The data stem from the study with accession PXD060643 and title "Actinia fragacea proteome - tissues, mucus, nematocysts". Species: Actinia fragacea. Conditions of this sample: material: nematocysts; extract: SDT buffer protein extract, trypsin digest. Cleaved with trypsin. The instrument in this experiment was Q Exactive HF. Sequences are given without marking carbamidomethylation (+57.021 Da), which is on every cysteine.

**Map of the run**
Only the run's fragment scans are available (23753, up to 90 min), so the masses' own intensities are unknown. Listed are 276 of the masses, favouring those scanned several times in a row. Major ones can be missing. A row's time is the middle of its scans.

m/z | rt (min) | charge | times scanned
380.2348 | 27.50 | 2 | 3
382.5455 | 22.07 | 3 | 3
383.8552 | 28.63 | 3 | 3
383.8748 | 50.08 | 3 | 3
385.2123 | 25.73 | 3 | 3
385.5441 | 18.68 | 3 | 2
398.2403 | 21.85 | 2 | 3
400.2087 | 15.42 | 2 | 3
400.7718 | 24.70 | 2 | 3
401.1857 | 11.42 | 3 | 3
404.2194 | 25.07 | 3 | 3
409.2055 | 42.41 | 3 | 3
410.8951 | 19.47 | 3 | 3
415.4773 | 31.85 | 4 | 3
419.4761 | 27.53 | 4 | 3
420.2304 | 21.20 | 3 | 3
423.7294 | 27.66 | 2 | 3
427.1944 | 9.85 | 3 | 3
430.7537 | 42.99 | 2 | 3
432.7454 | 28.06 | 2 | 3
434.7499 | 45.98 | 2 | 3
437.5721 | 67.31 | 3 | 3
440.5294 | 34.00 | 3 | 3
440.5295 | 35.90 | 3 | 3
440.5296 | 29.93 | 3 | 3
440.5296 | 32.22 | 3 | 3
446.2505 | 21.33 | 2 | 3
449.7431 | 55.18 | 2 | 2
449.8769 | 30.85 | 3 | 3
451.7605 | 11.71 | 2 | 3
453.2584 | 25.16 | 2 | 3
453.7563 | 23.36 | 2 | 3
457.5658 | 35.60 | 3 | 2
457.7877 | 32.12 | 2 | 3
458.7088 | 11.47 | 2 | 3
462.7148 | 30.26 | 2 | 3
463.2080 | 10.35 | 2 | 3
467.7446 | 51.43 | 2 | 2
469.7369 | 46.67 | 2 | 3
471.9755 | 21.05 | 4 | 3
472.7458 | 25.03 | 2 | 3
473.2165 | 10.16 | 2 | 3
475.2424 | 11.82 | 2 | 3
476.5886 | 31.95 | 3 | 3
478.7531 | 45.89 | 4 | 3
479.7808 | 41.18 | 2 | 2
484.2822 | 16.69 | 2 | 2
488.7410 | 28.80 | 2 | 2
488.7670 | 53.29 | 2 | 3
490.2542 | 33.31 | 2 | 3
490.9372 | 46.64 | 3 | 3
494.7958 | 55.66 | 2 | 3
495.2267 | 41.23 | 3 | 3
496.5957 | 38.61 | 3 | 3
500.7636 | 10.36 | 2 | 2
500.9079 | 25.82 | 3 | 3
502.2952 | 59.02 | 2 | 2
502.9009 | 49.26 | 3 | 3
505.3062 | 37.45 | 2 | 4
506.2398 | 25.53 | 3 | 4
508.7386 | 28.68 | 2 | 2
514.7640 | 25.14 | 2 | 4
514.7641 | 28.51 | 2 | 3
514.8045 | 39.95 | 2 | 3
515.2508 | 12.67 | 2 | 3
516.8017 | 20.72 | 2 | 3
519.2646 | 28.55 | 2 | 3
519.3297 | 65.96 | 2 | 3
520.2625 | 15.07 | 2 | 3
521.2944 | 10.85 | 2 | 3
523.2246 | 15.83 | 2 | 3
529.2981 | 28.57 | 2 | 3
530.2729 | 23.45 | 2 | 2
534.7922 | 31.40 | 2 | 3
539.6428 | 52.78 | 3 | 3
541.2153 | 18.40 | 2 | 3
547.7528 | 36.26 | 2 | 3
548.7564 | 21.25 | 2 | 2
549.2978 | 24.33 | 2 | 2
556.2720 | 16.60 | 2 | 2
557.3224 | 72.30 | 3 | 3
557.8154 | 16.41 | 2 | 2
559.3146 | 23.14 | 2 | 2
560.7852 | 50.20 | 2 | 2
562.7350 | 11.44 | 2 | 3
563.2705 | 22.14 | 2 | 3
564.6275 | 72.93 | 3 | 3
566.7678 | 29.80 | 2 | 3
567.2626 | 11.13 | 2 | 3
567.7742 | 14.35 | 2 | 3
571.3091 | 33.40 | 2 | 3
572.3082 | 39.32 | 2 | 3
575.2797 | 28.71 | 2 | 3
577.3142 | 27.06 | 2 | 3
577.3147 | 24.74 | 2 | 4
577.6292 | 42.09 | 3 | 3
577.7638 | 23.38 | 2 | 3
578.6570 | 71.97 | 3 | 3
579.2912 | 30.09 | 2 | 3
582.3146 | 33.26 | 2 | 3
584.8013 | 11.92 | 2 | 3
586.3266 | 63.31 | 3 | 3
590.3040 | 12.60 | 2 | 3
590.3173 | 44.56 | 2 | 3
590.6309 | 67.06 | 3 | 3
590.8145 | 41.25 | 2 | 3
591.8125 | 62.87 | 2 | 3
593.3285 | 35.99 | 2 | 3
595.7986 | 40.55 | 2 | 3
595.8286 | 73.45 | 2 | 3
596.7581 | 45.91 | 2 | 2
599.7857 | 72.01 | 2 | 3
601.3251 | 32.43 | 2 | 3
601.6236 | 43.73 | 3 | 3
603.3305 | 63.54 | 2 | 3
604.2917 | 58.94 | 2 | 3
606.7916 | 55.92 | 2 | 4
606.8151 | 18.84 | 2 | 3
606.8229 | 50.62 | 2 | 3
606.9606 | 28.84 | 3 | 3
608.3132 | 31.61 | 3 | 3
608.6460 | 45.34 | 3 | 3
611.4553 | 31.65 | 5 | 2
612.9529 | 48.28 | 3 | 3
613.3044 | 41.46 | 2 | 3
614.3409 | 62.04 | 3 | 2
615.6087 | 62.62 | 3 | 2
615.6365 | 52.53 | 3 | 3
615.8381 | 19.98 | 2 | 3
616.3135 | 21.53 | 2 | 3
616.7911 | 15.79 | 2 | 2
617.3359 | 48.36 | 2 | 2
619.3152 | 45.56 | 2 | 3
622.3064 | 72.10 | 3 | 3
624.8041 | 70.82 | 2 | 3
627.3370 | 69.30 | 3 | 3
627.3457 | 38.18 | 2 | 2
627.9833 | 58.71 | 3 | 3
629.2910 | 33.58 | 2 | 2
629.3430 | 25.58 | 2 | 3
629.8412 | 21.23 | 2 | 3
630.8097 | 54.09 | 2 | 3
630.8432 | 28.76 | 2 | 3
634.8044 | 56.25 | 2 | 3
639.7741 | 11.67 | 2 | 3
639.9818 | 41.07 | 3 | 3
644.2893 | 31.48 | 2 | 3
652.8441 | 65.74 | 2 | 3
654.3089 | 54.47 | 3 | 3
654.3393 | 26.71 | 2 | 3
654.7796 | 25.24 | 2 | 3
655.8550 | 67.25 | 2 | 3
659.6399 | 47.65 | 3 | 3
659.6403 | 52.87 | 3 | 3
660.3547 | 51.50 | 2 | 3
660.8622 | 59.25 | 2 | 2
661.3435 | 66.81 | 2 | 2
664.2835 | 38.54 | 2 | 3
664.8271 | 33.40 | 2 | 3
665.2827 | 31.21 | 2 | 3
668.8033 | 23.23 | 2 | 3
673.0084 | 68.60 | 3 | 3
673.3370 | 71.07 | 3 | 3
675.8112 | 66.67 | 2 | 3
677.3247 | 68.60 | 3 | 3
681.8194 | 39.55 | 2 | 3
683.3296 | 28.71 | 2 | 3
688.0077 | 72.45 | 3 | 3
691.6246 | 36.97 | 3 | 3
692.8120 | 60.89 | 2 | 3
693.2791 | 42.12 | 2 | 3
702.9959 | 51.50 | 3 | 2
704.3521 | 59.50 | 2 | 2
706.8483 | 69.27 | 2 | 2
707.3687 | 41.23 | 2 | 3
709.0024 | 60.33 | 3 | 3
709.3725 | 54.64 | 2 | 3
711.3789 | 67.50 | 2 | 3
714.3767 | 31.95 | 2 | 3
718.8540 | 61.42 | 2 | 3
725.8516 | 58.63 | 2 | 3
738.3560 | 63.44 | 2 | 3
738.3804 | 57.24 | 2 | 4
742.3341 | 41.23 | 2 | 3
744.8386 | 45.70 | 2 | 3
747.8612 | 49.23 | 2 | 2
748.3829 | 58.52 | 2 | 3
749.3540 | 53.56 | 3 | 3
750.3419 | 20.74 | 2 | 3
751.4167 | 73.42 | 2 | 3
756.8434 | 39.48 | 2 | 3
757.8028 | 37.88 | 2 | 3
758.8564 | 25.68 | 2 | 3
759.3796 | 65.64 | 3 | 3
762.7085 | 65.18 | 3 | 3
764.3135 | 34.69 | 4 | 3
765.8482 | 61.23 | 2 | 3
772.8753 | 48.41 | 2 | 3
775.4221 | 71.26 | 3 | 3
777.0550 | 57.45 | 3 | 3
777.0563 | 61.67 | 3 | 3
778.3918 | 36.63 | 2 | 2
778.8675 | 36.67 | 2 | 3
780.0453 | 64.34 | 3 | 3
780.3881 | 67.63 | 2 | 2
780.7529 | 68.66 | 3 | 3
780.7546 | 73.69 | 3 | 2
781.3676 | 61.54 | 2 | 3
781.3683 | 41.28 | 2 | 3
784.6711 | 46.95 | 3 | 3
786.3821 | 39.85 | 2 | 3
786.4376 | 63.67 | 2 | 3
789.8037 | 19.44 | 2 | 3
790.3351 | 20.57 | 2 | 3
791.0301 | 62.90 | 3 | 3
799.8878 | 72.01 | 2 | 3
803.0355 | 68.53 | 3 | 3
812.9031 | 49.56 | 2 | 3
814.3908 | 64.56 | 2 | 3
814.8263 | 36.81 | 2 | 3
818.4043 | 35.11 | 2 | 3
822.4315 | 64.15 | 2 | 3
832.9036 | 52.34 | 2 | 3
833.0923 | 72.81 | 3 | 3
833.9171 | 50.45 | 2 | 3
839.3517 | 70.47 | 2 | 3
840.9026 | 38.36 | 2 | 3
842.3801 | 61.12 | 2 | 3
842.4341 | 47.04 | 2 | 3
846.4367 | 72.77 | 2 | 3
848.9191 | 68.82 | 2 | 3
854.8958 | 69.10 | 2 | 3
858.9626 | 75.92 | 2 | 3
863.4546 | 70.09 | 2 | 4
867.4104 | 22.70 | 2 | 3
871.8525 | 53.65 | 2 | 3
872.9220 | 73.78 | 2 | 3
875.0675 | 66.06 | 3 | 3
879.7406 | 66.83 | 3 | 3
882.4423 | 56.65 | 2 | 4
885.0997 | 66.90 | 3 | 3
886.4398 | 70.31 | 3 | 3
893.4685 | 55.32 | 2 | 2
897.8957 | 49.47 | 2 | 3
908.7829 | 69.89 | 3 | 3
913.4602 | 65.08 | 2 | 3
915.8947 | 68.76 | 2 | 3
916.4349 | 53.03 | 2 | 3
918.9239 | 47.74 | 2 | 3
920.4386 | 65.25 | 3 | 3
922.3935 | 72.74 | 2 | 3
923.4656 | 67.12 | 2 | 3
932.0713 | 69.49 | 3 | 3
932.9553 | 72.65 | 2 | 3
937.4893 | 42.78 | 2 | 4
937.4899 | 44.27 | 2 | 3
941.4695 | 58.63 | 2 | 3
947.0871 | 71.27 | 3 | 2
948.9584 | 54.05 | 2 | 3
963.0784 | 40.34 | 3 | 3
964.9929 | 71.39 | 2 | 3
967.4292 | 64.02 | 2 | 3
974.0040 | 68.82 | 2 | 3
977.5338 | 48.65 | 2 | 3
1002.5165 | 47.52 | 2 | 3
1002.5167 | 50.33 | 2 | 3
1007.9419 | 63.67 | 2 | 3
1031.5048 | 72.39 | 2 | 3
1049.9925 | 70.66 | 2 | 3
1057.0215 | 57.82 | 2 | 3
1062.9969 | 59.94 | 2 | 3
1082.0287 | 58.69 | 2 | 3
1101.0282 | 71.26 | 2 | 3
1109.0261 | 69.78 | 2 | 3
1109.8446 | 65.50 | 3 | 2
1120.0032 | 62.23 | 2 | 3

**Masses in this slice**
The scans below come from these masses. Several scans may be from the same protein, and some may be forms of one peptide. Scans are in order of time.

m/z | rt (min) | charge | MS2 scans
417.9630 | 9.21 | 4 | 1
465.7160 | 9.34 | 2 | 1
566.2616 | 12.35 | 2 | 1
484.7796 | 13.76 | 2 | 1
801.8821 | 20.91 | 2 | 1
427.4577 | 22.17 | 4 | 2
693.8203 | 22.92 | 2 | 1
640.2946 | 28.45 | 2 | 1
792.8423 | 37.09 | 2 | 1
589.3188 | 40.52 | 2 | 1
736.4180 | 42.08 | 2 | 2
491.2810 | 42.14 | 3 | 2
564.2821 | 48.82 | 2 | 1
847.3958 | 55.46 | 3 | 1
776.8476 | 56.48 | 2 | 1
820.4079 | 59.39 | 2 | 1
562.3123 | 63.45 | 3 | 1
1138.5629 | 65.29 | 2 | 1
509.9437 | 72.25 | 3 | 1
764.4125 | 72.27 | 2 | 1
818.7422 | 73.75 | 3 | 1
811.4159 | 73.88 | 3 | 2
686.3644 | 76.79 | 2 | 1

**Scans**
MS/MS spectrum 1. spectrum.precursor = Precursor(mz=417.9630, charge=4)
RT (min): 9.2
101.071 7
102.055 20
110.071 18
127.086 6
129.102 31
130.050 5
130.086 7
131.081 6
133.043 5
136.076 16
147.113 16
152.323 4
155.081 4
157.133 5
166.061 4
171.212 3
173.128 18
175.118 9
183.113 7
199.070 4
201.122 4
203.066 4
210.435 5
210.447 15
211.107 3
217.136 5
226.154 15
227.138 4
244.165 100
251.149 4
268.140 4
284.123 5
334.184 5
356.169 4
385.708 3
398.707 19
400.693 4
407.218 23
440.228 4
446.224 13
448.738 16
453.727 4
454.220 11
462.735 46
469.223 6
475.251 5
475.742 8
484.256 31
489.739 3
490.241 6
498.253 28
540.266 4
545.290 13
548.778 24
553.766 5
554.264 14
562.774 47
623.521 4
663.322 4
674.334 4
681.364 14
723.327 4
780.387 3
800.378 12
Proposed peptides: {"QRPREEQAEVSDPK": "secure, 99%"}
Protein: Myosin heavy chain, striated muscle-like isoform X1 (LOC116299520, A0A6P8IE54, Actinia tenebrosa)
Assigned peaks: a(1)+ = 101.071; imm. E = 102.055; y(1)-H2O+ = 129.102; y(1)-NH3+ = 130.086; y(1)+ = 147.113; internal SD = 203.066; y(2)-H2O+ = 226.154; y(2)-NH3+ = 227.138; y(2)+ = 244.165; b(2)-NH3+ = 268.140; b(5)++ = 334.184; b(6)++ = 398.707; y(4)+ = 446.224; b(7)-H2O++ = 453.727; b(7)-NH3++ = 454.220; b(7)++ = 462.735; b(8)-NH3++ = 489.739; b(8)++ = 498.253; y(5)+ = 545.290; b(9)-H2O++ = 553.766; b(9)-NH3++ = 554.264; b(9)++ = 562.774; y(6)+ = 674.334

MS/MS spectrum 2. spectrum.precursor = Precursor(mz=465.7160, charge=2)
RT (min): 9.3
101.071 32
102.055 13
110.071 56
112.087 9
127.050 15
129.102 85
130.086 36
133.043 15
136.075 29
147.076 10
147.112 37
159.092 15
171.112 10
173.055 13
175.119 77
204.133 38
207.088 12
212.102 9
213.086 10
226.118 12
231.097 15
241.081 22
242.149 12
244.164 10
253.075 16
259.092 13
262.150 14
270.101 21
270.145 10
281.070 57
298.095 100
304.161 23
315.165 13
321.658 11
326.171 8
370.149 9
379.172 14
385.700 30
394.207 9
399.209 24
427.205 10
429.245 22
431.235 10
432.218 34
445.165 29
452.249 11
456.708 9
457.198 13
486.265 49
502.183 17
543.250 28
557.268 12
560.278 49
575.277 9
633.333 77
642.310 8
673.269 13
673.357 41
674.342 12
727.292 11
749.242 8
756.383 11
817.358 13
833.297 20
Proposed peptides: {"CHFGPQGK": "secure, 99%"}
Protein: Myosin heavy chain, striated muscle-like isoform X1 (LOC116299520, A0A6P8IE54, Actinia tenebrosa)
Assigned peaks: imm. Q = 101.071; imm. H = 110.071; y(1)-H2O+ = 129.102; y(1)-NH3+ = 130.086; a(1)+ = 133.043; y(1)+ = 147.112; y(2)+ = 204.133; a(2)+ = 270.101; b(2)+ = 298.095; y(3)-NH3+ = 315.165; y(7)++ = 385.700; y(4)+ = 429.245; b(3)+ = 445.165; prec-H2O++ = 456.708; prec-NH3++ = 457.198; y(5)+ = 486.265; b(4)+ = 502.183; y(6)+ = 633.333; b(6)+ = 727.292

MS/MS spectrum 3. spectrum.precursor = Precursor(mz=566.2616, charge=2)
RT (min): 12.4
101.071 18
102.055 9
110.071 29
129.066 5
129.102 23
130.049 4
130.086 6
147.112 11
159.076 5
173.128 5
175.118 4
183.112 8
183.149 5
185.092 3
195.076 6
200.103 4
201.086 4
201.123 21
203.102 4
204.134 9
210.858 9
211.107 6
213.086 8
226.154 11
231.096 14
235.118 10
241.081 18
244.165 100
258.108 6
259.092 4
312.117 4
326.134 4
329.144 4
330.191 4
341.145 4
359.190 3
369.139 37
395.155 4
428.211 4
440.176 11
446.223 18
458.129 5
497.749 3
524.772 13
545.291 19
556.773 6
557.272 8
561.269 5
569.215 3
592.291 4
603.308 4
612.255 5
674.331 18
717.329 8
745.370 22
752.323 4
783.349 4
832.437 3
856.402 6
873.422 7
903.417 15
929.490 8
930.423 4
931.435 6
Relative to scan 1, the neutral mass is about 537.31 Da lighter. The peaks in common include that scan's y(1)+, y(2)+, y(4)+, y(5)+ and y(6)+.
Proposed peptides: {"EEQAEVSDPK": "secure, 99%"}
Protein: Myosin heavy chain, striated muscle-like isoform X1 (LOC116299520, A0A6P8IE54, Actinia tenebrosa)
Assigned peaks: imm. Q = 101.071; a(1)+ = 102.055; y(1)-H2O+ = 129.102; y(1)-NH3+ = 130.086; y(1)+ = 147.112; internal DP-CO = 185.092; internal QA = 200.103; internal AE = 201.086; internal DP = 213.086; y(2)-H2O+ = 226.154; a(2)+ = 231.096; b(2)-H2O+ = 241.081; y(2)+ = 244.165; internal EQ = 258.108; b(2)+ = 259.092; internal EQA = 329.144; y(3)+ = 359.190; b(3)-H2O+ = 369.139; y(4)-H2O+ = 428.211; b(4)-H2O+ = 440.176; y(4)+ = 446.223; y(5)+ = 545.291; b(5)-H2O+ = 569.215; y(6)+ = 674.331; y(7)+ = 745.370; y(8)-NH3+ = 856.402; y(8)+ = 873.422

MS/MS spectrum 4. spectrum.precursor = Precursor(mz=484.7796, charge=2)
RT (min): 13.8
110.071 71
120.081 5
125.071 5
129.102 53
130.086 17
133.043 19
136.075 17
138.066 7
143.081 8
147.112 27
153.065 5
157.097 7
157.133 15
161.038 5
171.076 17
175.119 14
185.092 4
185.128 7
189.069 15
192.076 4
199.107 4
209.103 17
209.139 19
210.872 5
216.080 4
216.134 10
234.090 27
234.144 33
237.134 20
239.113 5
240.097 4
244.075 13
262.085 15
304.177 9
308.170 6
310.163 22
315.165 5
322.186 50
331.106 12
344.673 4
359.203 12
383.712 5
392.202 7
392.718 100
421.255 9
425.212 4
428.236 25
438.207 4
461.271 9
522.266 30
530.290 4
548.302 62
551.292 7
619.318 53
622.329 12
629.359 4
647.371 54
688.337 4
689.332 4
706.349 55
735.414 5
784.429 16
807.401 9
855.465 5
Proposed peptides: {"LAHVSGGLSK": "secure, 99%"}
Protein: Myosin heavy chain, striated muscle-like isoform X1 (LOC116299520, A0A6P8IE54, Actinia tenebrosa)
Assigned peaks: imm. H = 110.071; y(1)-H2O+ = 129.102; y(1)-NH3+ = 130.086; y(1)+ = 147.112; a(2)+ = 157.133; b(2)+ = 185.128; internal AH = 209.103; internal HV-CO = 209.139; y(2)-H2O+ = 216.134; y(2)+ = 234.144; internal HV = 237.134; b(3)-H2O+ = 304.177; internal AHV = 308.170; internal SGGL = 315.165; b(3)+ = 322.186; b(8)-H2O++ = 359.203; y(8)-H2O++ = 383.712; y(8)++ = 392.718; b(4)+ = 421.255; y(9)++ = 428.236; y(5)+ = 461.271; y(6)-H2O+ = 530.290; y(6)+ = 548.302; b(7)+ = 622.329; y(7)-H2O+ = 629.359; y(7)+ = 647.371; b(8)+ = 735.414; y(8)+ = 784.429; y(9)+ = 855.465

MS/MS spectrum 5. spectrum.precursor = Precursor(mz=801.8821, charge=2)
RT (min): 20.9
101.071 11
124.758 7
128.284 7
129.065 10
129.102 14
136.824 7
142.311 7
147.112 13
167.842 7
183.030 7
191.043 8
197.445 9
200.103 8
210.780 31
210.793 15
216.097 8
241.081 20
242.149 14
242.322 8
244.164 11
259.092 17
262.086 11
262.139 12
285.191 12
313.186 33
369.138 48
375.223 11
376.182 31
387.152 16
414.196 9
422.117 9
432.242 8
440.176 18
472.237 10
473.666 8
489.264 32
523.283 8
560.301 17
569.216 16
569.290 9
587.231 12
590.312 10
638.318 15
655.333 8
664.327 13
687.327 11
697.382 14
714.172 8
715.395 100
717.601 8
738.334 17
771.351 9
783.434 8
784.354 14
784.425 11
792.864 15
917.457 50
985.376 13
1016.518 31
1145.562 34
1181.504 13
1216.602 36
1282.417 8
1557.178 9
Against scan 3, this peptide measures about 471.24 Da heavier. Recurring here: scan 3's b(2)+ and y(1)+. Shifted by that mass: scan 3's y(2)+ to 715.395 (y(6)+ here), y(4)+ to 917.457 (y(8)+ here), y(5)+ to 1016.518 (y(9)+ here), y(6)+ to 1145.562 (y(10)+ here), y(7)+ to 1216.602 (y(11)+ here).
Proposed peptides: {"EEQAEVSDPKDLDK": "secure, 99%"}
Protein: Myosin heavy chain, striated muscle-like isoform X1 (LOC116299520, A0A6P8IE54, Actinia tenebrosa)
Assigned peaks: imm. Q = 101.071; y(1)-H2O+ = 129.102; y(1)+ = 147.112; internal QA = 200.103; b(2)-H2O+ = 241.081; b(2)+ = 259.092; y(2)+ = 262.139; b(3)-H2O+ = 369.138; y(3)+ = 375.223; b(3)+ = 387.152; b(4)-H2O+ = 440.176; y(4)-H2O+ = 472.237; b(5)-H2O+ = 569.216; internal PKDLD = 569.290; b(5)+ = 587.231; y(12)-NH3++ = 664.327; y(6)-H2O+ = 697.382; y(6)+ = 715.395; prec-H2O++ = 792.864; y(8)+ = 917.457; y(9)+ = 1016.518; y(10)+ = 1145.562; y(11)+ = 1216.602

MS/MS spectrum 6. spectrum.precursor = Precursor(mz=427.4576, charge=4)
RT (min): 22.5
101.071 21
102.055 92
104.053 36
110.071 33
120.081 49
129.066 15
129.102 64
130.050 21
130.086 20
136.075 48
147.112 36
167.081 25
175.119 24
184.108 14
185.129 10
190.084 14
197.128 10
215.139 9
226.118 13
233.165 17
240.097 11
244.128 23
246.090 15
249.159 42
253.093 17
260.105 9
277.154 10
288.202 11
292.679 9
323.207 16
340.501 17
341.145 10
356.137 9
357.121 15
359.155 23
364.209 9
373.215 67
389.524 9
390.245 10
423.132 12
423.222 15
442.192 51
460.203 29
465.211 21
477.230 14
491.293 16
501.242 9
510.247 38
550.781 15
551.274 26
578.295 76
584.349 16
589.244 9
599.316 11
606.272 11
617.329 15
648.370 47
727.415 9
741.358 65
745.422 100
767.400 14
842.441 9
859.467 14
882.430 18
Proposed peptides: {"KDDTEQMNPPKFEK": "secure, 99%"}
Protein: Myosin heavy chain, striated muscle-like isoform X1 (LOC116299520, A0A6P8IE54, Actinia tenebrosa)
Assigned peaks: imm. Q = 101.071; imm. E = 102.055; imm. M = 104.053; imm. F = 120.081; y(1)-H2O+ = 129.102; y(1)-NH3+ = 130.086; y(1)+ = 147.112; b(2)-H2O+ = 226.118; b(2)+ = 244.128; internal PPK = 323.207; b(3)-H2O+ = 341.145; b(3)+ = 359.155; y(6)-H2O++ = 364.209; y(6)++ = 373.215; y(3)+ = 423.222; b(4)-H2O+ = 442.192; b(4)+ = 460.203; y(9)-H2O++ = 550.781; y(9)-NH3++ = 551.274; b(5)+ = 589.244; internal PPKFE = 599.316; y(5)+ = 648.370; y(6)-H2O+ = 727.415; y(6)+ = 745.422; y(7)-NH3+ = 842.441; y(7)+ = 859.467

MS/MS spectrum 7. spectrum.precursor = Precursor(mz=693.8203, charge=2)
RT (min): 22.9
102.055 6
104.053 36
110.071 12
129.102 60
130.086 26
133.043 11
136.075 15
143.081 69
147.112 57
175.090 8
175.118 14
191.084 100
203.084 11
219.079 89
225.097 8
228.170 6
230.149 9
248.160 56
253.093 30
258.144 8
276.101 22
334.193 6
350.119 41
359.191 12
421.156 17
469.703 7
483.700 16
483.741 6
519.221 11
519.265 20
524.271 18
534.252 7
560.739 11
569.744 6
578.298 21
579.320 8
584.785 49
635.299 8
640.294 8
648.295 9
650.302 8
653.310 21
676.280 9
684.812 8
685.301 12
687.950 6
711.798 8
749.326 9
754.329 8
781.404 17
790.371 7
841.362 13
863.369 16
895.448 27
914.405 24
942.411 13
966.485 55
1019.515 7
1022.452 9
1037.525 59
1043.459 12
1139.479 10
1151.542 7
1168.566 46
Proposed peptides: {"AMMSANKEFETK": "secure, 99%"}
Protein: Myosin heavy chain, striated muscle-like isoform X1 (LOC116299520, A0A6P8IE54, Actinia tenebrosa)
Assigned peaks: imm. E = 102.055; imm. M = 104.053; y(1)-H2O+ = 129.102; y(1)-NH3+ = 130.086; y(1)+ = 147.112; a(2)+ = 175.090; b(2)+ = 203.084; y(2)-H2O+ = 230.149; y(2)+ = 248.160; internal MMS = 350.119; y(3)-H2O+ = 359.191; b(4)+ = 421.156; y(8)++ = 483.741; y(4)+ = 524.271; internal KEFE = 534.252; y(5)-H2O+ = 635.299; y(5)+ = 653.310; prec-H2O++ = 684.812; prec-NH3++ = 685.301; y(6)+ = 781.404; b(8)+ = 863.369; y(7)+ = 895.448; y(8)+ = 966.485; b(10)+ = 1139.479

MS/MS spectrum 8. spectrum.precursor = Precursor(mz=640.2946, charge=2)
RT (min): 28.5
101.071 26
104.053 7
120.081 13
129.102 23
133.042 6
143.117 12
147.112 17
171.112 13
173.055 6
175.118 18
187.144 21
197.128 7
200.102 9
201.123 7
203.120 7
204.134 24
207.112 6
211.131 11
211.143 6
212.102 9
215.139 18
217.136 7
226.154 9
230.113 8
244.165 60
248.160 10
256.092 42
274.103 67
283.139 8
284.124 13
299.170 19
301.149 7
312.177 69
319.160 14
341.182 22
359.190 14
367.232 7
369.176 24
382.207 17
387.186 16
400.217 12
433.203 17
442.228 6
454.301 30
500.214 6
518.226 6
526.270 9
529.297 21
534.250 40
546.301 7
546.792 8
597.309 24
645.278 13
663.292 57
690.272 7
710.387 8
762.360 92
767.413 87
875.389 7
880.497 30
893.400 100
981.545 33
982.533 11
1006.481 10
Proposed peptides: {"GDTLMVETNDGK": "secure, 99%"}
Protein: Myosin heavy chain, striated muscle-like isoform X1 (LOC116299520, A0A6P8IE54, Actinia tenebrosa)
Assigned peaks: imm. M = 104.053; y(1)-H2O+ = 129.102; y(1)+ = 147.112; b(2)+ = 173.055; internal TL-CO = 187.144; internal TL-H2O = 197.128; y(2)+ = 204.134; internal TL = 215.139; b(3)-H2O+ = 256.092; b(3)+ = 274.103; y(3)-H2O+ = 301.149; y(3)+ = 319.160; a(4)+ = 359.190; b(4)-H2O+ = 369.176; b(4)+ = 387.186; y(4)+ = 433.203; b(5)-H2O+ = 500.214; b(5)+ = 518.226; y(5)+ = 534.250; y(6)-H2O+ = 645.278; y(6)+ = 663.292; y(7)+ = 762.360; y(8)-H2O+ = 875.389; y(8)+ = 893.400; y(9)+ = 1006.481

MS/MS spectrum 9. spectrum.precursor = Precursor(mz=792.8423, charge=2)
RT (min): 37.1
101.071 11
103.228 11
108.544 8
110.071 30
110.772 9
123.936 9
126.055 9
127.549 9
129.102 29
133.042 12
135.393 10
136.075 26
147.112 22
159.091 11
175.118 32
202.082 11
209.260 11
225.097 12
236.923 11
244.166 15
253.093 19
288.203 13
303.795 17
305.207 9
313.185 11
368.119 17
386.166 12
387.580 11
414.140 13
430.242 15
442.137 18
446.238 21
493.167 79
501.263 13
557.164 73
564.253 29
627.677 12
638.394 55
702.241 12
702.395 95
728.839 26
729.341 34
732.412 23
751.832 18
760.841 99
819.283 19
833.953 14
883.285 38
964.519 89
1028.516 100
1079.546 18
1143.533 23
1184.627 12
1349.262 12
Proposed peptides: {"[Acetyl]-M[Oxidation]DHDPNDPVAM[Oxidation]LR": "probable, 90%"}
Protein: Myosin heavy chain, striated muscle-like isoform X1 (LOC116299520, A0A6P8IE54, Actinia tenebrosa)
Assigned peaks: imm. H = 110.071; y(1)+ = 175.118; y(2)+ = 288.203; internal DHD = 368.119; a(3)+ = 414.140; b(3)+ = 442.137; b(4)-CH4SO+ = 493.167; b(4)+ = 557.164; y(6)-CH4SO+ = 638.394; y(6)+ = 702.395; prec-CH4SO++ = 760.841; b(7)-CH4SO+ = 819.283; b(7)+ = 883.285; y(9)-CH4SO+ = 964.519; y(9)+ = 1028.516; y(10)-CH4SO+ = 1079.546; y(10)+ = 1143.533

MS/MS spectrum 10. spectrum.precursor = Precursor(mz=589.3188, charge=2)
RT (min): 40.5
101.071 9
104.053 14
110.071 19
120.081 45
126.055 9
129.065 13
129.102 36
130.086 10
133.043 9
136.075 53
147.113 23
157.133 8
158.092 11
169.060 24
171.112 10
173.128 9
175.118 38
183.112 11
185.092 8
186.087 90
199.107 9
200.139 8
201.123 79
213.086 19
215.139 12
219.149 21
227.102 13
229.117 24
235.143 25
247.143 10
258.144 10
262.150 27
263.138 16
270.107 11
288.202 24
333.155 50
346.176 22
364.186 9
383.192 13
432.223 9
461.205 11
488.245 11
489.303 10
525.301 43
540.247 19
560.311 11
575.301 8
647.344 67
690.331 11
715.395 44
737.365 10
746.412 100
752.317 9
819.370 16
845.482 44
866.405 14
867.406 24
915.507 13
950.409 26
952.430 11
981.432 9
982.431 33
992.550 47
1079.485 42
Proposed peptides: {"GQFVVSTLGNR": "secure, 99%"}
Protein: Uncharacterized protein LOC116303322 (LOC116303322, A0A6P8IPC8, Actinia tenebrosa)
Assigned peaks: imm. Q = 101.071; imm. F = 120.081; a(2)+ = 158.092; b(2)-NH3+ = 169.060; y(1)+ = 175.118; b(2)+ = 186.087; b(3)+ = 333.155; b(4)+ = 432.223; y(5)+ = 560.311; y(6)+ = 647.344; y(7)+ = 746.412; y(8)+ = 845.482; y(9)+ = 992.550

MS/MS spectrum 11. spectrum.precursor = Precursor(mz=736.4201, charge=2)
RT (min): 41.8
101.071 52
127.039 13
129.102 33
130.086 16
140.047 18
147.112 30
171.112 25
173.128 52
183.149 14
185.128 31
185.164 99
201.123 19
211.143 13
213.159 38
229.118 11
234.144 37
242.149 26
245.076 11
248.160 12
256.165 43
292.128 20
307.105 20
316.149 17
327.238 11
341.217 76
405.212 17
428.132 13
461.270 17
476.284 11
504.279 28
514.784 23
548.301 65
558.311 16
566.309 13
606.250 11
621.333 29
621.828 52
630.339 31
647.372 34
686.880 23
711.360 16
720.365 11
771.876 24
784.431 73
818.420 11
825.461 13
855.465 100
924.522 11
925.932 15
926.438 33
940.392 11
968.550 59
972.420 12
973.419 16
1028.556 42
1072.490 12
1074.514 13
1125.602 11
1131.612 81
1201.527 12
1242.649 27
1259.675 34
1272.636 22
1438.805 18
Against scan 4, the neutral mass is about 503.28 Da heavier. Recurring here: scan 4's y(1)+, y(2)+, y(5)+, y(6)+, y(7)+, y(8)+ and y(9)+. Shifted by that mass: that scan's b(3)+ to 825.461 (b(7)+ here), b(4)+ to 924.522 (b(8)+ here), b(7)+ to 1125.602 (b(11)+ here).
Proposed peptides: {"VIQYLAHVSGGLSK": "secure, 99%"}
Protein: Myosin heavy chain, striated muscle-like isoform X1 (LOC116299520, A0A6P8IE54, Actinia tenebrosa)
Assigned peaks: imm. Q = 101.071; y(1)-H2O+ = 129.102; y(1)-NH3+ = 130.086; y(1)+ = 147.112; internal GL = 171.112; internal LS-CO = 173.128; internal LA = 185.128; a(2)+ = 185.164; internal LS = 201.123; b(2)+ = 213.159; y(2)+ = 234.144; internal IQ = 242.149; internal QY = 292.128; b(3)+ = 341.217; internal IQY = 405.212; y(5)+ = 461.270; a(4)+ = 476.284; b(4)+ = 504.279; y(6)+ = 548.301; y(11)++ = 566.309; y(12)-H2O++ = 621.333; y(12)-NH3++ = 621.828; y(12)++ = 630.339; y(7)+ = 647.372; y(13)++ = 686.880; y(8)+ = 784.431; b(7)+ = 825.461; y(9)+ = 855.465; b(8)+ = 924.522; y(10)+ = 968.550; b(11)+ = 1125.602; y(11)+ = 1131.612; y(12)-NH3+ = 1242.649; y(12)+ = 1259.675

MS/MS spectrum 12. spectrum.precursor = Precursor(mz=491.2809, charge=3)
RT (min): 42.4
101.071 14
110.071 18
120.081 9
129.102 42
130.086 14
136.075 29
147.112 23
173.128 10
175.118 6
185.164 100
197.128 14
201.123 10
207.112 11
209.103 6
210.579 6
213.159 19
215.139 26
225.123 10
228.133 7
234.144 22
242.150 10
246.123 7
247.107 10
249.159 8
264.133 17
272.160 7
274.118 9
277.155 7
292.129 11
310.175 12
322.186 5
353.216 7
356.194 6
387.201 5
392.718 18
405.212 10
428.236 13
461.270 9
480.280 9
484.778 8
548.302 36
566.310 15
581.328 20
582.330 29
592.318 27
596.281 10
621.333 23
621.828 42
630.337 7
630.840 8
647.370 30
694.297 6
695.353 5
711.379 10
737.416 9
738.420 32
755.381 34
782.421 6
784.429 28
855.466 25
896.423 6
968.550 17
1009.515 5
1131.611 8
Same neutral mass as scan 11, in a different charge state. Shared peaks include scan 11's y(6)+, y(7)+, y(8)+, y(9)+, y(10)+, y(11)+, y(11)++ and y(12)++.
Proposed peptides: {"VIQYLAHVSGGLSK": "secure, 99%"}
Protein: Myosin heavy chain, striated muscle-like isoform X1 (LOC116299520, A0A6P8IE54, Actinia tenebrosa)
Assigned peaks: imm. Q = 101.071; imm. H = 110.071; y(1)-H2O+ = 129.102; y(1)-NH3+ = 130.086; imm. Y = 136.075; y(1)+ = 147.112; internal LS-CO = 173.128; a(2)+ = 185.164; internal LS = 201.123; internal AH = 209.103; b(2)+ = 213.159; internal GGL = 228.133; y(2)+ = 234.144; internal IQ = 242.150; internal YL-CO = 249.159; internal QY-CO = 264.133; internal YL = 277.155; internal QY = 292.129; internal LAH = 322.186; y(8)++ = 392.718; internal IQY = 405.212; y(9)++ = 428.236; y(5)+ = 461.270; y(10)++ = 484.778; y(6)+ = 548.302; y(11)++ = 566.310; y(12)-H2O++ = 621.333; y(12)-NH3++ = 621.828; y(12)++ = 630.337; y(12)++ isotope = 630.840; y(7)+ = 647.370; y(8)+ = 784.429; y(9)+ = 855.466; y(10)+ = 968.550; y(11)+ = 1131.611

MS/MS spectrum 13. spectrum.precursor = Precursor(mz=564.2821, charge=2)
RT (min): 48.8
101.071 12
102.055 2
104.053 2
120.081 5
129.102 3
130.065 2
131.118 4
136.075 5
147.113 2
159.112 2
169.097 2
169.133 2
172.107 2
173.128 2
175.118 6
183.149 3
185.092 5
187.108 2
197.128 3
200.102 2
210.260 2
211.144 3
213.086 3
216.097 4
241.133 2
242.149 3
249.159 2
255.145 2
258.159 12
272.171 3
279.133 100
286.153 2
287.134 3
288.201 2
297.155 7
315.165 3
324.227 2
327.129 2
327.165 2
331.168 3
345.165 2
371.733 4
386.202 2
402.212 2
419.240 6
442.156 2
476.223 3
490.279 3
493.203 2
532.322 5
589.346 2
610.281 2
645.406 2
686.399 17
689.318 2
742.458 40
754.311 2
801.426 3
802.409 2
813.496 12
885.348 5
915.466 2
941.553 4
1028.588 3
Compared with scan 9, this peptide measures about 457.12 Da lighter. The peaks in common include scan 9's y(1)+ and y(2)+. Moved by the same mass: scan 9's y(10)+ to 686.399 (y(6)+ here).
Proposed peptides: {"DPNDPVAMLR": "secure, 99%"}
Protein: Myosin heavy chain, striated muscle-like isoform X1 (LOC116299520, A0A6P8IE54, Actinia tenebrosa)
Assigned peaks: imm. M = 104.053; y(1)+ = 175.118; a(2)+ = 185.092; b(2)+ = 213.086; y(2)+ = 288.201; b(3)+ = 327.129; y(3)-NH3+ = 402.212; y(3)+ = 419.240; b(4)+ = 442.156; y(4)+ = 490.279; y(5)+ = 589.346; y(6)+ = 686.399; y(7)+ = 801.426; y(8)+ = 915.466

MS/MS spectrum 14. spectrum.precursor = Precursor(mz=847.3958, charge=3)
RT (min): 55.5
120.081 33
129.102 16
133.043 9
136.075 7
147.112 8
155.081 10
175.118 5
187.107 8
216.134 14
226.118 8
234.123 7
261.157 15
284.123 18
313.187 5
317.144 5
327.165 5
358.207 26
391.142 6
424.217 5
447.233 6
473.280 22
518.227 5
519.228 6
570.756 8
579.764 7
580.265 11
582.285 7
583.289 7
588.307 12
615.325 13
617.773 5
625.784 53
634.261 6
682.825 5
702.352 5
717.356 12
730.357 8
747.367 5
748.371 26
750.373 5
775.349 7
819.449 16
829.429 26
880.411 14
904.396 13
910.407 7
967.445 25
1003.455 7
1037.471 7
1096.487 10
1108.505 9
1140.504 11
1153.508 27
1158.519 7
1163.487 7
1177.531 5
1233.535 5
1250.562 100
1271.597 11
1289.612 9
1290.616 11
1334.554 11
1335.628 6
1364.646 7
Proposed peptides: unassigned

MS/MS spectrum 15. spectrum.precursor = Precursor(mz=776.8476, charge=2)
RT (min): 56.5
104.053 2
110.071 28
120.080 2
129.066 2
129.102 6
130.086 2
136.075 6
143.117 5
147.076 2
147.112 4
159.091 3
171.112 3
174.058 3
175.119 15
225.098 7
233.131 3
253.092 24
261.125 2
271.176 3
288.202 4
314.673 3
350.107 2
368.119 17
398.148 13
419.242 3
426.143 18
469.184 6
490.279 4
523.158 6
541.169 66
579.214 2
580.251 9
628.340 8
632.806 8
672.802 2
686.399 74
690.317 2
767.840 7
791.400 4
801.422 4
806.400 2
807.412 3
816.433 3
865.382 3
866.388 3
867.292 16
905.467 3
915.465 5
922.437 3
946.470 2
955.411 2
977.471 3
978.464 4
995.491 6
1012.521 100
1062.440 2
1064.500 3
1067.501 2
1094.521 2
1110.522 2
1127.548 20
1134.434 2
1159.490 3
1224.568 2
Against scan 13, the neutral mass is about 425.13 Da heavier. The peaks in common include scan 13's y(1)+, y(2)+, y(3)+, y(4)+, y(6)+, y(7)+ and y(8)+. Shifted by that mass: that scan's b(4)+ to 867.292 (b(7)+ here).
Proposed peptides: {"[Acetyl]-MDHDPNDPVAMLR": "secure, 99%"}
Protein: Myosin heavy chain, striated muscle-like isoform X1 (LOC116299520, A0A6P8IE54, Actinia tenebrosa)
Assigned peaks: imm. M = 104.053; imm. H = 110.071; internal VA-CO = 143.117; internal VA = 171.112; b(1)+ = 174.058; y(1)+ = 175.119; internal DH-CO = 225.098; internal DH = 253.092; y(2)-NH3+ = 271.176; y(2)+ = 288.202; b(6)-NH3++ = 368.119; a(3)+ = 398.148; y(3)+ = 419.242; b(3)+ = 426.143; y(4)+ = 490.279; b(4)-H2O+ = 523.158; b(4)+ = 541.169; y(11)++ = 632.806; y(6)+ = 686.399; y(12)++ = 690.317; prec-H2O++ = 767.840; y(7)+ = 801.422; b(7)+ = 867.292; y(8)+ = 915.465; y(9)-NH3+ = 995.491; y(9)+ = 1012.521; y(10)-NH3+ = 1110.522; y(10)+ = 1127.548
Likely interfering peptide: KDLYANTVLSGGSTMYPGIADR, charge 3, m/z 777.05; its peaks: y(6)+ = 628.340; y(7)+ = 791.400; b(7)+ = 806.400; b(8)+ = 905.467; y(8)+ = 922.437; y(12)+ = 1224.568

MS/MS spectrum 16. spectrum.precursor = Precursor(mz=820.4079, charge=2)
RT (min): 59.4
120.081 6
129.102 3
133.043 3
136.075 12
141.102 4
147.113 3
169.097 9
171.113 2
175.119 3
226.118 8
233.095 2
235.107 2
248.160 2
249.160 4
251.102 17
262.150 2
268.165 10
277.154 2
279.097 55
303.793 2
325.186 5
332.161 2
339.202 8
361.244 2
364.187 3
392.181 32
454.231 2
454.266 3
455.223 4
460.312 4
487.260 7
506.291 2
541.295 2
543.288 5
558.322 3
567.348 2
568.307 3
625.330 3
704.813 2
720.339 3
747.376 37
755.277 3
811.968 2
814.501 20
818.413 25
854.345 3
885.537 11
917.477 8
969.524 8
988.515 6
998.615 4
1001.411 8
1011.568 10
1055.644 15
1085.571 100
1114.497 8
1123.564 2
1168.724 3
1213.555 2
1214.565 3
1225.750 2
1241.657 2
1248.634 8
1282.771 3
Proposed peptides: {"DYLYPAVAPYPGTGR": "secure, 99%"}
Protein: Spermatogenesis-associated protein 6-like (LOC116297341, A0A6P8I8K9, Actinia tenebrosa)
Assigned peaks: imm. Y = 136.075; internal PA-CO = 141.102; internal PA = 169.097; internal AV = 171.113; y(1)+ = 175.119; internal YL-CO = 249.160; a(2)+ = 251.102; internal PAV = 268.165; internal YL = 277.154; b(2)+ = 279.097; internal YPA = 332.161; internal PAVA = 339.202; a(3)+ = 364.187; b(3)+ = 392.181; y(5)+ = 487.260; y(11)++ = 543.288; y(7)+ = 747.376; y(8)+ = 818.413; y(9)+ = 917.477; y(10)+ = 988.515; y(11)+ = 1085.571; y(12)+ = 1248.634

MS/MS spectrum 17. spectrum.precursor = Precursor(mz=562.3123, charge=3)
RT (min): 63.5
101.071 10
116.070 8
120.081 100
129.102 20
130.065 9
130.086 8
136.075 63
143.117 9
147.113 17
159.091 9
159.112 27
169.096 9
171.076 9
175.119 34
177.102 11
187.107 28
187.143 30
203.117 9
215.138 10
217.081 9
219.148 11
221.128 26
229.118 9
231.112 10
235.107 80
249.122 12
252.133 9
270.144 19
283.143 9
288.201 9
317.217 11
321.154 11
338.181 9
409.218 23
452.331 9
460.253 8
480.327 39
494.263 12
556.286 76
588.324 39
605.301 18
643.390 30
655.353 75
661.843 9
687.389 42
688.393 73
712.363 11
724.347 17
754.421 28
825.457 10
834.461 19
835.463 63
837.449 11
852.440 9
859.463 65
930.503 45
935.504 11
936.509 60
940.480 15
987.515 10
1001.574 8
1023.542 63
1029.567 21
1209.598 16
Proposed peptides: {"RLPIYTDAVVFAYR selected as M+1": "secure, 99%"}
Protein: Myosin heavy chain, striated muscle-like isoform X1 (LOC116299520, A0A6P8IE54, Actinia tenebrosa)
Assigned peaks: imm. F = 120.081; imm. Y = 136.075; y(1)+ = 175.119; internal TD = 217.081; internal AY = 235.107; y(2)-NH3+ = 321.154; y(2)+ = 338.181; y(3)+ = 409.218; a(4)+ = 452.331; b(4)+ = 480.327; y(4)+ = 556.286; b(5)+ = 643.390; y(5)+ = 655.353; y(6)+ = 754.421; y(7)+ = 825.457; b(7)+ = 859.463; b(8)+ = 930.503; y(8)+ = 940.480; a(9)+ = 1001.574; b(9)+ = 1029.567

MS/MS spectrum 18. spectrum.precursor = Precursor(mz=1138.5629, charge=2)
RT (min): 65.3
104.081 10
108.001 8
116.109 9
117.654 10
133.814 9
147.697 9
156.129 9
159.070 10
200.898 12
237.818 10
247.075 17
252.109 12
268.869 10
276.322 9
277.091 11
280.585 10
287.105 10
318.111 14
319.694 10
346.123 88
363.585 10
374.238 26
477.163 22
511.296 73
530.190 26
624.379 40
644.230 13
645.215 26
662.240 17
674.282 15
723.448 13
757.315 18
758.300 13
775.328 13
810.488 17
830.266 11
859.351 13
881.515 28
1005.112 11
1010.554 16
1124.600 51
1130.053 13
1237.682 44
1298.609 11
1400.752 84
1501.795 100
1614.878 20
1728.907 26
Proposed peptides: {"TEDMANLTYLNEASVIHNLK": "secure, 99%"}
Protein: Myosin heavy chain, striated muscle-like isoform X1 (LOC116299520, A0A6P8IE54, Actinia tenebrosa)
Assigned peaks: internal DM = 247.075; internal HN = 252.109; internal DMA = 318.111; b(3)+ = 346.123; y(3)+ = 374.238; b(4)+ = 477.163; y(4)+ = 511.296; b(5)-H2O+ = 530.190; y(5)+ = 624.379; b(6)-H2O+ = 644.230; b(6)-NH3+ = 645.215; b(6)+ = 662.240; y(6)+ = 723.448; b(7)-H2O+ = 757.315; b(7)-NH3+ = 758.300; b(7)+ = 775.328; y(7)+ = 810.488; b(8)-NH3+ = 859.351; y(8)+ = 881.515; y(9)+ = 1010.554; y(10)+ = 1124.600; prec-NH3++ = 1130.053; y(11)+ = 1237.682; y(12)+ = 1400.752; y(13)+ = 1501.795; y(14)+ = 1614.878; y(15)+ = 1728.907

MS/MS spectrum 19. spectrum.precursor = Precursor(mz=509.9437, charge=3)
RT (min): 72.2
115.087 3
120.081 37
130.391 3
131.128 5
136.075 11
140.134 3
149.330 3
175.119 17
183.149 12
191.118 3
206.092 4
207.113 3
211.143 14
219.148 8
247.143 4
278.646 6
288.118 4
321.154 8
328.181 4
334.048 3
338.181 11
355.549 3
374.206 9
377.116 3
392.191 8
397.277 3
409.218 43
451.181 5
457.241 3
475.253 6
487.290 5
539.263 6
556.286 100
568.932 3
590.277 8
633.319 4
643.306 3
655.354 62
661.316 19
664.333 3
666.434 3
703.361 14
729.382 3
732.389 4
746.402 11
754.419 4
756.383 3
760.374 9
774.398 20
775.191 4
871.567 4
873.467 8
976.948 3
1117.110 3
Proposed peptides: {"LPIYTDAVVFAYR": "secure, 99%"}
Protein: Myosin heavy chain, striated muscle-like isoform X1 (LOC116299520, A0A6P8IE54, Actinia tenebrosa)
Assigned peaks: imm. F = 120.081; imm. Y = 136.075; y(1)+ = 175.119; a(2)+ = 183.149; b(2)+ = 211.143; internal VF-CO = 219.148; internal VF = 247.143; y(4)++ = 278.646; internal TDA = 288.118; y(2)-NH3+ = 321.154; y(5)++ = 328.181; y(2)+ = 338.181; internal PIY = 374.206; y(3)-NH3+ = 392.191; y(3)+ = 409.218; internal YTDA = 451.181; internal PIYT = 475.253; b(4)+ = 487.290; y(4)-NH3+ = 539.263; y(4)+ = 556.286; internal PIYTD = 590.277; y(5)+ = 655.354; internal PIYTDA = 661.316; b(6)+ = 703.361; a(7)+ = 746.402; y(6)+ = 754.419; b(7)-H2O+ = 756.383; b(7)+ = 774.398; b(8)+ = 873.467

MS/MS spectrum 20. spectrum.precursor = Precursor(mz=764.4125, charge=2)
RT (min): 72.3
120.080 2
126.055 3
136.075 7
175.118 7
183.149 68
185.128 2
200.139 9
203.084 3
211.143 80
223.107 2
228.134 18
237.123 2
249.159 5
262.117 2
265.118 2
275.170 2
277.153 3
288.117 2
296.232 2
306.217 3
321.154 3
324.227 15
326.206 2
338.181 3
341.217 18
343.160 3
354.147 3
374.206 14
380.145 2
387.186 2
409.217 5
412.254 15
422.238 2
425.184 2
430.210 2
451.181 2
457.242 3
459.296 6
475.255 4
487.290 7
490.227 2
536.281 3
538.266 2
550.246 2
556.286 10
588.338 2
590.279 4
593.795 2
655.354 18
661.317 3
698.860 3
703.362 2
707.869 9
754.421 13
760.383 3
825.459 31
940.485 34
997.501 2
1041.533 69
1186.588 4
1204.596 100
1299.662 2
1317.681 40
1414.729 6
Same neutral mass as scan 19, at another charge and at about the same time. Shared peaks include that scan's b(4)+, b(6)+, y(1)+, y(2)+, y(3)+, y(4)+, y(5)+ and y(6)+.
Proposed peptides: {"LPIYTDAVVFAYR": "secure, 99%"}
Protein: Myosin heavy chain, striated muscle-like isoform X1 (LOC116299520, A0A6P8IE54, Actinia tenebrosa)
Assigned peaks: imm. F = 120.080; imm. Y = 136.075; y(1)+ = 175.118; a(2)+ = 183.149; b(2)+ = 211.143; internal YT-CO = 237.123; internal IY-CO = 249.159; internal YT = 265.118; internal IY = 277.153; internal TDA = 288.117; a(3)+ = 296.232; b(3)-H2O+ = 306.217; y(2)-NH3+ = 321.154; b(3)+ = 324.227; y(2)+ = 338.181; internal PIY = 374.206; internal YTD = 380.145; internal TDAV = 387.186; y(3)+ = 409.217; internal YTDA = 451.181; a(4)+ = 459.296; internal PIYT = 475.255; b(4)+ = 487.290; y(4)+ = 556.286; b(5)+ = 588.338; internal PIYTD = 590.279; y(10)-H2O++ = 593.795; y(5)+ = 655.354; internal PIYTDA = 661.317; y(12)-H2O++ = 698.860; b(6)+ = 703.362; y(12)++ = 707.869; y(6)+ = 754.421; y(7)+ = 825.459; y(8)+ = 940.485; y(9)+ = 1041.533; y(10)-H2O+ = 1186.588; y(10)+ = 1204.596; y(11)-H2O+ = 1299.662; y(11)+ = 1317.681; y(12)+ = 1414.729

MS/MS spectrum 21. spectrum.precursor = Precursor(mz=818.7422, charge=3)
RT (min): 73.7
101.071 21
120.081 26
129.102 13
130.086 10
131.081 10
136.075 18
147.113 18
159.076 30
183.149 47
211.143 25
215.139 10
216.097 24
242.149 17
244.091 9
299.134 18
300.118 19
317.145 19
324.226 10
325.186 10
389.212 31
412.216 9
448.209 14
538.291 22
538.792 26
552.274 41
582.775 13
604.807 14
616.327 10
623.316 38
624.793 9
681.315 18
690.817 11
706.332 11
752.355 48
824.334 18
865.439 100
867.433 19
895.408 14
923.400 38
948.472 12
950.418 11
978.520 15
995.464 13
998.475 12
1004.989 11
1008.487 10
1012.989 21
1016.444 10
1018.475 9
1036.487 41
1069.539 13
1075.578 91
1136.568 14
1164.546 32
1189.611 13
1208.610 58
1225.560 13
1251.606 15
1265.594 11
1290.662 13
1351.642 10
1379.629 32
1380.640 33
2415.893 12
Proposed peptides: {"TGGTLEDQVIQTNPILEAYGNAK plus a sodium ion in place of a proton (+21.982 Da), site not determined": "probable, 90%"}
Protein: Myosin heavy chain, striated muscle-like isoform X1 (LOC116299520, A0A6P8IE54, Actinia tenebrosa)
Assigned peaks: imm. Q = 101.071; y(1)-H2O+ = 129.102; y(1)-NH3+ = 130.086; a(2)+ = 131.081; imm. Y = 136.075; y(1)+ = 147.113; b(2)+ = 159.076; internal PI-CO = 183.149; internal PI = 211.143; internal TL = 215.139; b(3)+ = 216.097; internal IQ = 242.149; b(4)-H2O+ = 299.134; b(4)+ = 317.145; internal PIL = 324.226; internal NPI = 325.186; y(4)+ = 389.212; b(5)-H2O+ = 412.216; y(10)++ = 538.291; y(10)++ isotope = 538.792; y(5)+ = 552.274; y(6)+ = 623.316; y(7)+ = 752.355; b(8)+ = 824.334; y(8)+ = 865.439; a(9)+ = 895.408; b(9)+ = 923.400; y(17)++ = 948.472; y(9)+ = 978.520; a(10)+ = 1008.487; y(18)++ = 1012.989; b(10)-H2O+ = 1018.475; b(10)+ = 1036.487; y(19)++ = 1069.539; y(10)+ = 1075.578; b(11)+ = 1164.546; y(11)+ = 1189.611; b(12)+ = 1265.594; y(12)+ = 1290.662; a(13)+ = 1351.642; b(13)+ = 1379.629; b(13)+ isotope = 1380.640

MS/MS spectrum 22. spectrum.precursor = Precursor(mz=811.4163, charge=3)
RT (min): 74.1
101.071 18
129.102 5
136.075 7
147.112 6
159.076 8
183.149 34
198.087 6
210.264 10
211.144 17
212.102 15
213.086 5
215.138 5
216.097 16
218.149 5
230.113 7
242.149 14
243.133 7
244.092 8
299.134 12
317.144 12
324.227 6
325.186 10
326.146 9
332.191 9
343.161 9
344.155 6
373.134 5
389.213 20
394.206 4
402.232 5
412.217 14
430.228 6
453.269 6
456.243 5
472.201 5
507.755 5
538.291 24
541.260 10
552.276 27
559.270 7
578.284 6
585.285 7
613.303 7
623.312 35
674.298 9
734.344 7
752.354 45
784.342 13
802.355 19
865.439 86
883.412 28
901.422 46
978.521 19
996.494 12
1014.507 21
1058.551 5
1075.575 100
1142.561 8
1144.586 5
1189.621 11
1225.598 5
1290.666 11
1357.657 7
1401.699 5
Against scan 21, this peptide measures about 21.98 Da lighter. Shared peaks include scan 21's y(6)+, y(7)+, y(8)+, y(9)+, y(10)+, y(10)++, y(11)+ and y(12)+. Shifted by that mass: that scan's b(8)+ to 802.355, b(9)+ to 901.422, b(10)+ to 1014.507, b(11)+ to 1142.561, b(13)+ to 1357.657.
Proposed peptides: {"TGGTLEDQVIQTNPILEAYGNAK": "secure, 99%"}
Protein: Myosin heavy chain, striated muscle-like isoform X1 (LOC116299520, A0A6P8IE54, Actinia tenebrosa)
Assigned peaks: imm. Q = 101.071; y(1)-H2O+ = 129.102; imm. Y = 136.075; y(1)+ = 147.112; b(2)+ = 159.076; internal PI-CO = 183.149; b(3)-H2O+ = 198.087; internal PI = 211.144; internal NP = 212.102; internal TL = 215.138; b(3)+ = 216.097; y(2)+ = 218.149; internal QT = 230.113; internal IQ = 242.149; internal LE = 243.133; internal DQ = 244.092; b(4)-H2O+ = 299.134; b(4)+ = 317.144; internal PIL = 324.227; internal NPI = 325.186; internal QTN-H2O = 326.146; y(3)+ = 332.191; internal DQV = 343.161; internal QTN = 344.155; internal EDQ = 373.134; y(4)+ = 389.213; a(5)+ = 402.232; b(5)-H2O+ = 412.217; b(5)+ = 430.228; internal PILE = 453.269; internal DQVI = 456.243; internal EDQV = 472.201; y(10)++ = 538.291; b(6)-H2O+ = 541.260; y(5)+ = 552.276; b(6)+ = 559.270; y(6)+ = 623.312; b(7)+ = 674.298; y(7)-H2O+ = 734.344; y(7)+ = 752.354; b(8)-H2O+ = 784.342; b(8)+ = 802.355; y(8)+ = 865.439; b(9)-H2O+ = 883.412; b(9)+ = 901.422; y(9)+ = 978.521; b(10)-H2O+ = 996.494; b(10)+ = 1014.507; y(19)++ = 1058.551; y(10)+ = 1075.575; b(11)+ = 1142.561; y(11)+ = 1189.621; b(12)-H2O+ = 1225.598; y(12)+ = 1290.666; b(13)+ = 1357.657; y(13)-NH3+ = 1401.699

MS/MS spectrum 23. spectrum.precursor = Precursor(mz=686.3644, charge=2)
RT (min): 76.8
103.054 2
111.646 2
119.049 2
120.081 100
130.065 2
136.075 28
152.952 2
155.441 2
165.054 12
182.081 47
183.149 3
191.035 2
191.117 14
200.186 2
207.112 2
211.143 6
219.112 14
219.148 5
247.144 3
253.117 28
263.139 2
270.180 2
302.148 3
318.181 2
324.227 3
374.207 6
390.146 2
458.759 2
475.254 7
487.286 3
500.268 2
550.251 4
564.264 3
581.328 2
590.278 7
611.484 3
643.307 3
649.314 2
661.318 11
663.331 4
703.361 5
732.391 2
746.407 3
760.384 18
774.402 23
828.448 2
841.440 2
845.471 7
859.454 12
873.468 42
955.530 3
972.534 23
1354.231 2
Against scan 19, the neutral mass is about 156.10 Da lighter. Recurring here: scan 19's b(2)+, b(4)+, b(6)+, b(7)+ and b(8)+. Shifted by that mass: that scan's y(2)+ to 182.081 (y(1)+ here), y(3)+ to 253.117 (y(2)+ here).
Proposed peptides: {"LPIYTDAVVFAY": "secure, 99%"}
Protein: Myosin heavy chain, striated muscle-like isoform X1 (LOC116299520, A0A6P8IE54, Actinia tenebrosa)
Assigned peaks: imm. F = 120.081; imm. Y = 136.075; y(1)+ = 182.081; a(2)+ = 183.149; internal FA-CO = 191.117; b(2)+ = 211.143; internal FA = 219.112; internal VF-CO = 219.148; internal VF = 247.144; y(2)+ = 253.117; internal AVV = 270.180; internal VFA = 318.181; b(3)+ = 324.227; internal PIY = 374.207; internal PIYT = 475.254; b(4)+ = 487.286; internal PIYTD = 590.278; internal PIYTDA = 661.318; b(6)+ = 703.361; a(7)+ = 746.407; b(7)+ = 774.402; a(8)+ = 845.471; b(8)+ = 873.468; b(9)+ = 972.534

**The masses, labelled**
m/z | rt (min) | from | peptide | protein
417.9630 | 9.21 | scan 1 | QRPREEQAEVSDPK | Myosin heavy chain, striated muscle-like isoform X1 (A0A6P8IE54)
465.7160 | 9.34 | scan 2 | CHFGPQGK | Myosin heavy chain, striated muscle-like isoform X1 (A0A6P8IE54)
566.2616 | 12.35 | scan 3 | EEQAEVSDPK | Myosin heavy chain, striated muscle-like isoform X1 (A0A6P8IE54)
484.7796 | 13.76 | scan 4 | LAHVSGGLSK | Myosin heavy chain, striated muscle-like isoform X1 (A0A6P8IE54)
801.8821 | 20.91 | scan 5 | EEQAEVSDPKDLDK | Myosin heavy chain, striated muscle-like isoform X1 (A0A6P8IE54)
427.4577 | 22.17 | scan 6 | KDDTEQMNPPKFEK | Myosin heavy chain, striated muscle-like isoform X1 (A0A6P8IE54)
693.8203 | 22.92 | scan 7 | AMMSANKEFETK | Myosin heavy chain, striated muscle-like isoform X1 (A0A6P8IE54)
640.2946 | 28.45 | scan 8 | GDTLMVETNDGK | Myosin heavy chain, striated muscle-like isoform X1 (A0A6P8IE54)
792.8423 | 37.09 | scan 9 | [Acetyl]-M[Oxidation]DHDPNDPVAM[Oxidation]LR | Myosin heavy chain, striated muscle-like isoform X1 (A0A6P8IE54)
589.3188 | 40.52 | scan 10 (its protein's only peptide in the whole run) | GQFVVSTLGNR | Uncharacterized protein LOC116303322 (A0A6P8IPC8) (rests on one peptide)
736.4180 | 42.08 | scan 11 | VIQYLAHVSGGLSK | Myosin heavy chain, striated muscle-like isoform X1 (A0A6P8IE54)
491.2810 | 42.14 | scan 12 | VIQYLAHVSGGLSK | Myosin heavy chain, striated muscle-like isoform X1 (A0A6P8IE54)
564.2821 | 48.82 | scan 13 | DPNDPVAMLR | Myosin heavy chain, striated muscle-like isoform X1 (A0A6P8IE54)
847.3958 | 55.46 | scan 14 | unknown | -
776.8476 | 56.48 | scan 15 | [Acetyl]-MDHDPNDPVAMLR | Myosin heavy chain, striated muscle-like isoform X1 (A0A6P8IE54)
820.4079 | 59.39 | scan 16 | DYLYPAVAPYPGTGR | Spermatogenesis-associated protein 6-like (A0A6P8I8K9)
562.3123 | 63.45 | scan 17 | RLPIYTDAVVFAYR selected as M+1 | Myosin heavy chain, striated muscle-like isoform X1 (A0A6P8IE54)
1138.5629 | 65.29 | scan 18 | TEDMANLTYLNEASVIHNLK | Myosin heavy chain, striated muscle-like isoform X1 (A0A6P8IE54)
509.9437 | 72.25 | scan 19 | LPIYTDAVVFAYR | Myosin heavy chain, striated muscle-like isoform X1 (A0A6P8IE54)
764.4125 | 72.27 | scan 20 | LPIYTDAVVFAYR | Myosin heavy chain, striated muscle-like isoform X1 (A0A6P8IE54)
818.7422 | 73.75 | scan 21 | TGGTLEDQVIQTNPILEAYGNAK with a sodium ion in place of a proton (+21.982 Da); the site is not settled | Myosin heavy chain, striated muscle-like isoform X1 (A0A6P8IE54)
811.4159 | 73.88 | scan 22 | TGGTLEDQVIQTNPILEAYGNAK | Myosin heavy chain, striated muscle-like isoform X1 (A0A6P8IE54)
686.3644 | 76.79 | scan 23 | LPIYTDAVVFAY | Myosin heavy chain, striated muscle-like isoform X1 (A0A6P8IE54)

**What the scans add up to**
- Scans 1, 2, 3, 4, 5, 6, 7, 8, 9, 11, 12, 13, 15, 17, 18, 19, 20, 21, 22 and 23: 16 peptides of Myosin heavy chain, striated muscle-like isoform X1 (LOC116299520, A0A6P8IE54, Actinia tenebrosa). These scans cover residues 1-13, 18-29, 51-62, 68-101, 125-138, 186-199, 208-230, 246-253 and 363-380 of its 1948 residues.